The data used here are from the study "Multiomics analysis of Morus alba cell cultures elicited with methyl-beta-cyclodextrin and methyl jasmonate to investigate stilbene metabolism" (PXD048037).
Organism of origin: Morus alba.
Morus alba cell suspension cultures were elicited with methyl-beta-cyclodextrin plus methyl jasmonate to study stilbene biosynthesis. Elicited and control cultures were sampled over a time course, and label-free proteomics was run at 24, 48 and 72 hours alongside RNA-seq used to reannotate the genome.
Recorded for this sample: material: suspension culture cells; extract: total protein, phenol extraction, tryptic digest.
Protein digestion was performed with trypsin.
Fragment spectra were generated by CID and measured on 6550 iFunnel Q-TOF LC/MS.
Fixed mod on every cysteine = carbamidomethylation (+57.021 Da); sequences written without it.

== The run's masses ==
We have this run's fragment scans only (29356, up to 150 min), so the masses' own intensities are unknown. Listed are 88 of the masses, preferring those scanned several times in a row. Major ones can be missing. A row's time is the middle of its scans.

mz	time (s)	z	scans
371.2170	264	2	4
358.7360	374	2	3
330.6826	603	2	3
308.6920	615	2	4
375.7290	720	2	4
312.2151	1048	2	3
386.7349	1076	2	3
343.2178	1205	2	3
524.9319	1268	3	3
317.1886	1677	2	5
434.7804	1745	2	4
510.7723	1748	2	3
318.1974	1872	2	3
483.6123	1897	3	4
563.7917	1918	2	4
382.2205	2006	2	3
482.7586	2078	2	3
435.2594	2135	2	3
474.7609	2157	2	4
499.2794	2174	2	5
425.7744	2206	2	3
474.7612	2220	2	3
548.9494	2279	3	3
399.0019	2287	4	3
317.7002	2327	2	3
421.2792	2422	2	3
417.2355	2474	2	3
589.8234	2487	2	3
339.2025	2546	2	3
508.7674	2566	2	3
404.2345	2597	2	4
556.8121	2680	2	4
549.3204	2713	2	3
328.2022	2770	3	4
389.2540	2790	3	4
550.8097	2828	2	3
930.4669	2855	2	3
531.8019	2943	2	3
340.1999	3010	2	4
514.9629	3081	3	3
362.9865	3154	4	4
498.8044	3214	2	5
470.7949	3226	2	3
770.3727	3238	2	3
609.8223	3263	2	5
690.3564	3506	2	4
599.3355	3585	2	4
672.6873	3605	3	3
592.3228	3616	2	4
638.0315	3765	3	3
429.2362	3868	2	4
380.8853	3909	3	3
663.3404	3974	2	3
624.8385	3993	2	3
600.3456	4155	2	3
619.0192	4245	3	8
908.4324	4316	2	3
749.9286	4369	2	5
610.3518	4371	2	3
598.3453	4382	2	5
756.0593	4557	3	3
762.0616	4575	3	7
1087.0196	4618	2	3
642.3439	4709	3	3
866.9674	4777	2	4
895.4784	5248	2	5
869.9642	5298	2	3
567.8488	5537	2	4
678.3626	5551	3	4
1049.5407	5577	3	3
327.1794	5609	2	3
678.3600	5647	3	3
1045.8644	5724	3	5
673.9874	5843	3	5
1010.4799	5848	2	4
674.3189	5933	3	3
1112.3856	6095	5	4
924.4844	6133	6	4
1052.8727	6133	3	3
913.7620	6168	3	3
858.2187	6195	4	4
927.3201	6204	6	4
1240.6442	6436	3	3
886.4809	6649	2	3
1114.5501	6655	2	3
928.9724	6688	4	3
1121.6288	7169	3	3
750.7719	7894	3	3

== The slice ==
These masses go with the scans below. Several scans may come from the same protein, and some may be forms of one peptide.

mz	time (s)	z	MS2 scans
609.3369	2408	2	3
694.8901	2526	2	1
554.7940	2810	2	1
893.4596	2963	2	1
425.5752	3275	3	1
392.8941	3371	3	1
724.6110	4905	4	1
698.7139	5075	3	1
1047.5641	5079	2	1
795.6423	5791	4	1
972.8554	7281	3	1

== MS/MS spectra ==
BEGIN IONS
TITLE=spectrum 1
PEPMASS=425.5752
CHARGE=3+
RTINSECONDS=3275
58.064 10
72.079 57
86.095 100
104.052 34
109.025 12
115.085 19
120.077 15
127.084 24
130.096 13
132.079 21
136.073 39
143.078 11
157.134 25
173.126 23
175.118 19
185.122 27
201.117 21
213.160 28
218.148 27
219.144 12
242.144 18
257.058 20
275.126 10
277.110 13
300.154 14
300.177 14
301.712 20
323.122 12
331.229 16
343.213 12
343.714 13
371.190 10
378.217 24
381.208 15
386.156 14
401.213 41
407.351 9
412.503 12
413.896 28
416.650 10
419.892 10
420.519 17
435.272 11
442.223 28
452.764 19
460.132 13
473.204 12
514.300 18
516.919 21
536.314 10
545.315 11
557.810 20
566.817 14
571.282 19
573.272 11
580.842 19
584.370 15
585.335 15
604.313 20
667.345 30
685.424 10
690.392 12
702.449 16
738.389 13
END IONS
Sequence: VLTVNYALPER
Estimated confidence: firm, 99%
From: Peptidyl-prolyl cis-trans isomerase E (L484_026449, W9RAJ7, Morus notabilis)
Annotation: 175.118: y1, 401.213: y3, 514.300: y4, 585.335: y5, 213.160: b2, 690.392: b6, 419.892: prec-NH3^3, 72.079: V immonium, 86.095: L/I immonium, 136.073: Y immonium

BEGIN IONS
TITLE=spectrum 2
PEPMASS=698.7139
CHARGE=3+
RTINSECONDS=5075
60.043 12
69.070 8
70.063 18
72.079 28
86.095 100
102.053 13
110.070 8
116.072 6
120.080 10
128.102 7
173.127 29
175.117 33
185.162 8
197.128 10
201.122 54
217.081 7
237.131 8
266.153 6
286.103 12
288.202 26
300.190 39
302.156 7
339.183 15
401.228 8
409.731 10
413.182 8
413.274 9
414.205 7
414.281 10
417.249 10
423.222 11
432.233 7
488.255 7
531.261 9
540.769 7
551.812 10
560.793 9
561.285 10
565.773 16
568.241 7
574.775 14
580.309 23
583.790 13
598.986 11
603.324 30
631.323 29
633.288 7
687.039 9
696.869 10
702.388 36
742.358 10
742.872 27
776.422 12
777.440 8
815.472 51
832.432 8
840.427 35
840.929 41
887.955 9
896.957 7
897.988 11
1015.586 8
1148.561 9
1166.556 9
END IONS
Sequence: HTVEIPVSESSILVWEIR
Estimated confidence: firm, 99%
From: Patellin-3 (L484_008304, W9RNQ0, Morus notabilis)
Annotation: 175.117: y1, 288.202: y2, 417.249: y3, 603.324: y4, 702.388: y5, 815.472: y6, 1015.586: y8, 551.812: y9^2, 580.309: b5, 339.183: b6^2, 776.422: b7, 432.233: b8^2, 1166.556: b11, 583.790: b11^2, 696.869: b13^2, 423.222: b8-H2O^2, 531.261: b10-H2O^2, 1148.561: b11-H2O, 574.775: b11-H2O^2, 631.323: b12-H2O^2, 173.127: internal TV-CO, 197.128: internal PV, 201.122: internal TV, 217.081: internal SE, 413.274: internal SILV, 60.043: S immonium, 70.063: P immonium, 72.079: V immonium, 86.095: L/I immonium, 110.070: H immonium

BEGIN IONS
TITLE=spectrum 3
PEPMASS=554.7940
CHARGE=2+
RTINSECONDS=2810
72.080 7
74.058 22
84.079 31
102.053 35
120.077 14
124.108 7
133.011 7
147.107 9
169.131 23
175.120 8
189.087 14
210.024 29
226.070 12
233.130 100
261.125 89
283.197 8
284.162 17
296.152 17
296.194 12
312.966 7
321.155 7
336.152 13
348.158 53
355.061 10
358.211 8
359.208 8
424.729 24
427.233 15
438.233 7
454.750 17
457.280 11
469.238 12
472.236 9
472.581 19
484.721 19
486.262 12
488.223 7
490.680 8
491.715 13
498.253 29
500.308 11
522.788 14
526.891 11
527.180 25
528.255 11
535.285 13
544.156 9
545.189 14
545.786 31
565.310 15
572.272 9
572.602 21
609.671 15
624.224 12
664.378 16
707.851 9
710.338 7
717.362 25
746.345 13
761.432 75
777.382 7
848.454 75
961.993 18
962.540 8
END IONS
Sequence: M[+15.9949]ISPFLTQR
Estimated confidence: good, 85%
Alternatives: none of these (speculative, 15%)
From: Patellin-3 (L484_008304, W9RNQ0, Morus notabilis)
Annotation: 175.120: y1, 664.378: y5, 761.432: y6, 848.454: y7, 424.729: y7^2, 261.125: b2, 348.158: b3, 284.162: b3-CH4SO, 233.130: a2, 545.786: prec-H2O^2, 358.211: internal PFL, 74.058: T immonium

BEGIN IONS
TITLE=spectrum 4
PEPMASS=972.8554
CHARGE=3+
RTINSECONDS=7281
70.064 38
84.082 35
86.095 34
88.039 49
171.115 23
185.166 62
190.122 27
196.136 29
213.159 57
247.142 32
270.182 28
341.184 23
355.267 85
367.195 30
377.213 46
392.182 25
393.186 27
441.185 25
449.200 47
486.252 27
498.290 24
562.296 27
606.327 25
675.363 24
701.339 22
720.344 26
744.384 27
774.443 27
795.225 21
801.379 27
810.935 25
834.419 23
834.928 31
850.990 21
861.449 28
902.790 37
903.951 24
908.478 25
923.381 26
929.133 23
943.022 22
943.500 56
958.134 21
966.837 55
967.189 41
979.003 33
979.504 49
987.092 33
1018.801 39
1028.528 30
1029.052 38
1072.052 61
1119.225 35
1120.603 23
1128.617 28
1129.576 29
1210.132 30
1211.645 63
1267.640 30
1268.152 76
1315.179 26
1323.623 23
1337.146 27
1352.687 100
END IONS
Sequence: LVGIDYLSVAAFN[+0.9840]DLIPSHLVFLENR
Estimated confidence: fair, 80%
Alternatives: none of these (speculative, 20%)
From: Kynurenine formamidase (L484_027457, W9S644, Morus notabilis), if the peptide is right
Annotation: 1211.645: y10, 606.327: y10^2, 943.500: y16^2, 979.003: y17^2, 1028.528: y18^2, 1072.052: y19^2, 1128.617: y20^2, 1210.132: y21^2, 1267.640: y22^2, 1352.687: y24^2, 213.159: b2, 270.182: b3, 498.290: b5, 774.443: b7, 1315.179: y23-H2O^2, 185.166: a2, 966.837: prec-H2O^3, 967.189: prec-NH3^3, 392.182: internal IDY, 449.200: internal GIDY, 70.064: P immonium, 86.095: L/I immonium, 88.039: D immonium, 979.504: y17^2 isotope, 1268.152: y22^2 isotope

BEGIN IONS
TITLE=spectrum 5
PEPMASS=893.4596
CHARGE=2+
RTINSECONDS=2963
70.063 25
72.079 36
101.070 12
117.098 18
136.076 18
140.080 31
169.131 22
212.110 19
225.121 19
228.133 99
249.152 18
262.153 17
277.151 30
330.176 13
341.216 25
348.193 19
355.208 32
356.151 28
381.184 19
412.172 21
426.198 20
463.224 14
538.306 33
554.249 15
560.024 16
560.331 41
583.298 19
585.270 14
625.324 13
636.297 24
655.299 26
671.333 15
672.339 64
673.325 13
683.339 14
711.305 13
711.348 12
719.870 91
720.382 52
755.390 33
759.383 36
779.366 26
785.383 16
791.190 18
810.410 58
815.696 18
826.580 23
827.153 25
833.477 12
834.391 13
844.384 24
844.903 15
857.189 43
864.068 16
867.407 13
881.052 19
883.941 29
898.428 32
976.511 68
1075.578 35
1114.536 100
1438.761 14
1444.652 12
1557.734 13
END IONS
Sequence: YIAPEHVPVQYGGLSR
Estimated confidence: good, 90%
From: Patellin-3 (L484_008304, W9RNQ0, Morus notabilis)
Annotation: 262.153: y2, 976.511: y9, 1075.578: y10, 538.306: y10^2, 671.333: y12^2, 1438.761: y13, 719.870: y13^2, 755.390: y14^2, 277.151: b2, 348.193: b3, 711.348: b6, 810.410: b7, 330.176: b3-H2O, 228.133: internal GGL, 463.224: internal PEHV, 70.063: P immonium, 72.079: V immonium, 101.070: Q immonium, 136.076: Y immonium

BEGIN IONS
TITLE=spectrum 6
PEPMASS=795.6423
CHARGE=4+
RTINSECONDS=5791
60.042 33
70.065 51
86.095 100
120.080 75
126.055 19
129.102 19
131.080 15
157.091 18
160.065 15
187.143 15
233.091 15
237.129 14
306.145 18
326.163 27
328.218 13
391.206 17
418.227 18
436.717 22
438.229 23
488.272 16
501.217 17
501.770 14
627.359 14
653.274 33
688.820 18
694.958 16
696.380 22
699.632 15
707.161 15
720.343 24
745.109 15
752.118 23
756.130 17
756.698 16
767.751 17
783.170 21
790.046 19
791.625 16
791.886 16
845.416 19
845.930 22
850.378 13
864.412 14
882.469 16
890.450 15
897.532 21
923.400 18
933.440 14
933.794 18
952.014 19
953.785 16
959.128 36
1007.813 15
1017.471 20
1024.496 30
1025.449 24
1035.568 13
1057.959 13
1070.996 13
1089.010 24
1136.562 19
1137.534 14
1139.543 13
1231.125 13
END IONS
Sequence: unknown

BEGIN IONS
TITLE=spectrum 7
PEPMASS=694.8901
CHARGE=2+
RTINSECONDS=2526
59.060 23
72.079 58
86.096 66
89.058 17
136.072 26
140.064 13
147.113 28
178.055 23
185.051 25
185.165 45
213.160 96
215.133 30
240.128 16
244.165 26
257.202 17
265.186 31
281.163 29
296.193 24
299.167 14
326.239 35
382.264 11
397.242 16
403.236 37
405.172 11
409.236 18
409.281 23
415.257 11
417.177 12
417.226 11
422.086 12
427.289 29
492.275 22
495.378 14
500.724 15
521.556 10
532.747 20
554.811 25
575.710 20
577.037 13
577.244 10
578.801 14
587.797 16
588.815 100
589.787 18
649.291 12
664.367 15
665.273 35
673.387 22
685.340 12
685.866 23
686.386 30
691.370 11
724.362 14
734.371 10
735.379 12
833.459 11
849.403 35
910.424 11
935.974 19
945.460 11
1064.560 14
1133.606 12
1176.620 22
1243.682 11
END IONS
Sequence: IVLTIDNQSSK[+43.0058]K
Estimated confidence: fair, 75%
Alternatives: IVLTIDNQSSKK[+43.0058] (speculative, 10%)
From: Patellin-3 (L484_008304, W9RNQ0, Morus notabilis)
Annotation for the leading candidate: 147.113: y1, 492.275: y4, 734.371: y6, 849.403: y7, 1176.620: y10, 588.815: y10^2, 213.160: b2, 326.239: b3, 427.289: b4, 945.460: y8-NH3, 409.281: b4-H2O, 185.165: a2, 686.386: prec-NH3^2, 72.079: V immonium, 86.096: L/I immonium

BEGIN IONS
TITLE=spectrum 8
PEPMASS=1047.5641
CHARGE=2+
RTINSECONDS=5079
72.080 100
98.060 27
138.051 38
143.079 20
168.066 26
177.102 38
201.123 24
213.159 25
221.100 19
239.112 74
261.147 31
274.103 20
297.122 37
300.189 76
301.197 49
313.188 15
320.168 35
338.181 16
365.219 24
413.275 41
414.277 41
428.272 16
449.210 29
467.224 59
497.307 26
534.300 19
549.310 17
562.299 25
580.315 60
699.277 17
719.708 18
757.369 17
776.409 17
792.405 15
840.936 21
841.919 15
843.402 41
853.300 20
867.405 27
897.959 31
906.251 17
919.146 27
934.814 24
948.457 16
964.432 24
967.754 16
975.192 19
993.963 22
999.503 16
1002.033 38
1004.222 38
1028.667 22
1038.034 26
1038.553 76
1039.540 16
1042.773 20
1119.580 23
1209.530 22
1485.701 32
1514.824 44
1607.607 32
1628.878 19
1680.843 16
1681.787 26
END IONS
Sequence: HTVEIPVSESSILVWEIR
Estimated confidence: tentative, 60%
Alternatives: none of these (tentative, 40%)
From: Patellin-3 (L484_008304, W9RNQ0, Morus notabilis), if the peptide is right
Annotation: 1514.824: y13, 239.112: b2, 338.181: b3, 467.224: b4, 580.315: b5, 221.100: b2-H2O, 320.168: b3-H2O, 449.210: b4-H2O, 562.299: b5-H2O, 1038.553: prec-H2O^2, 413.275: internal SILV, 72.080: V immonium

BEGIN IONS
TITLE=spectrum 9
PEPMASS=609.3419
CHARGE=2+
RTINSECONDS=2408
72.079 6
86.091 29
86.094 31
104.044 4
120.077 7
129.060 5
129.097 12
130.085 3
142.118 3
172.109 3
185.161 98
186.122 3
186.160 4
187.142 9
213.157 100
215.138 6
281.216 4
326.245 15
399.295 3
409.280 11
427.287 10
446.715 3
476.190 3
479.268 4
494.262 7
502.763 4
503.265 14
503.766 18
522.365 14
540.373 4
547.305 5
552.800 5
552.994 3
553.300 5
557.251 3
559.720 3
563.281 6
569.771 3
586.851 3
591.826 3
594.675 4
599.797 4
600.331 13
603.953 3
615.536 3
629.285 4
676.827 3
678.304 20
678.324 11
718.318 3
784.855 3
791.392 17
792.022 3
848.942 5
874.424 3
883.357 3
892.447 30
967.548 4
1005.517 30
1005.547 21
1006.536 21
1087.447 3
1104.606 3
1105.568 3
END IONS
Sequence: IVLTIDNQSSK
Estimated confidence: firm, 99%
From: Patellin-3 (L484_008304, W9RNQ0, Morus notabilis)
Annotation: 563.281: y5, 678.304: y6, 791.392: y7, 892.447: y8, 446.715: y8^2, 1005.517: y9, 503.265: y9^2, 1104.606: y10, 552.800: y10^2, 213.157: b2, 326.245: b3, 427.287: b4, 540.373: b5, 130.085: y1-NH3, 874.424: y8-H2O, 494.262: y9-H2O^2, 409.280: b4-H2O, 522.365: b5-H2O, 185.161: a2, 399.295: a4, 600.331: prec-H2O^2, 215.138: internal LT, 72.079: V immonium, 86.094: L/I immonium, 553.300: y10^2 isotope

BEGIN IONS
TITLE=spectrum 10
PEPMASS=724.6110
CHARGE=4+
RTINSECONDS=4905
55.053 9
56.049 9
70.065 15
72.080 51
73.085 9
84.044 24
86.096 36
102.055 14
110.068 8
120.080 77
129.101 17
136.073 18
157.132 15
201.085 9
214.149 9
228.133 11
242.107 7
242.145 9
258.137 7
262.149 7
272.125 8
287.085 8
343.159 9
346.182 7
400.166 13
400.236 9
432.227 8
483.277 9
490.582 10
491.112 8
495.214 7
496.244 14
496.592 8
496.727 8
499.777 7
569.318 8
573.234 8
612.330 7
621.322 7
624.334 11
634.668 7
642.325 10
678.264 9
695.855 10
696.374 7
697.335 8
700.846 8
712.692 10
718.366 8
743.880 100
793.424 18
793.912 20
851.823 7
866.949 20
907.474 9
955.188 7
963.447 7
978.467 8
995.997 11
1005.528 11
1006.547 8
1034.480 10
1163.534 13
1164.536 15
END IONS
Sequence: ALGWDVTYGAEFVPSAEDHYTVIVQK
Estimated confidence: good, 90%
From: Patellin-3 (L484_008304, W9RNQ0, Morus notabilis)
Annotation: 743.880: y13^2, 793.424: y14^2, 866.949: y15^2, 621.322: y16^3, 718.366: y19^3, 242.145: b3, 642.325: b6, 963.447: b9, 1034.480: b10, 1163.534: b11, 129.101: y1-H2O, 157.132: a2, 201.085: internal AE, 228.133: internal VQ, 70.065: P immonium, 72.080: V immonium, 84.044: E-H2O immonium, 86.096: L/I immonium, 102.055: E immonium, 120.080: F immonium, 136.073: Y immonium, 1164.536: b11 isotope

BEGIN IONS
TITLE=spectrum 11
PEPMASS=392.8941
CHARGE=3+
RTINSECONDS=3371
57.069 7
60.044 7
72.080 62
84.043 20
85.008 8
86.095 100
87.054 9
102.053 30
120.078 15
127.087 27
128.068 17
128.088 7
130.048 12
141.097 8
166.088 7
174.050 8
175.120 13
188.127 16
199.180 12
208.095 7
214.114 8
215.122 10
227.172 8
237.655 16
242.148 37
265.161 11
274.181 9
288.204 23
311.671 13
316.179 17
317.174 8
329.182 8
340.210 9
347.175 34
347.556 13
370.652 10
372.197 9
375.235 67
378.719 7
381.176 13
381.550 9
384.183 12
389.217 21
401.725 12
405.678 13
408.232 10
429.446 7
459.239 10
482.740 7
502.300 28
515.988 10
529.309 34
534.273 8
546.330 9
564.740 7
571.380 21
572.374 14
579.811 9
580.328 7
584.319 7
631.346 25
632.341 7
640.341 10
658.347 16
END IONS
Sequence: IQFLEK[+43.0058]SIR
Estimated confidence: good, 90%
From: Patellin-3 (L484_008304, W9RNQ0, Morus notabilis)
Annotation: 175.120: y1, 288.204: y2, 375.235: y3, 546.330: y4, 242.148: b2, 389.217: b3, 502.300: b4, 631.346: b5, 401.725: b6^2, 529.309: y4-NH3, 265.161: y4-NH3^2, 658.347: y5-NH3, 329.182: y5-H2O^2, 372.197: b3-NH3, 60.044: S immonium, 84.043: E-H2O immonium, 86.095: L/I immonium, 102.053: E immonium, 120.078: F immonium

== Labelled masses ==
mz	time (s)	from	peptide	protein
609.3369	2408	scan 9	IVLTIDNQSSK	Patellin-3 (W9RNQ0)
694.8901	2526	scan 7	IVLTIDNQSSK[+43.0058]K (site uncertain)	Patellin-3 (W9RNQ0)
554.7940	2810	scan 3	M[+15.9949]ISPFLTQR	Patellin-3 (W9RNQ0)
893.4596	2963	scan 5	YIAPEHVPVQYGGLSR	Patellin-3 (W9RNQ0)
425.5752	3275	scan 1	VLTVNYALPER	Peptidyl-prolyl cis-trans isomerase E (W9RAJ7)
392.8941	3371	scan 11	IQFLEK[+43.0058]SIR	Patellin-3 (W9RNQ0)
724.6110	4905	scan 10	ALGWDVTYGAEFVPSAEDHYTVIVQK	Patellin-3 (W9RNQ0)
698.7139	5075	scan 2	HTVEIPVSESSILVWEIR	Patellin-3 (W9RNQ0)
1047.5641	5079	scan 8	HTVEIPVSESSILVWEIR (uncertain)	Patellin-3 (W9RNQ0), if the peptide is right
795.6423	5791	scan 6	unknown	-
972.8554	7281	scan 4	LVGIDYLSVAAFN[+0.9840]DLIPSHLVFLENR (uncertain)	Kynurenine formamidase (W9S644), if the peptide is right

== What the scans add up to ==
- Scans 2, 3, 5, 7, 9, 10 and 11: 7 peptides of Patellin-3 (L484_008304, W9RNQ0, Morus notabilis). These scans cover residues 403-411, 477-485, 505-520, 543-586 and 610-621 of its 635 residues. Scan 8 may belong here too.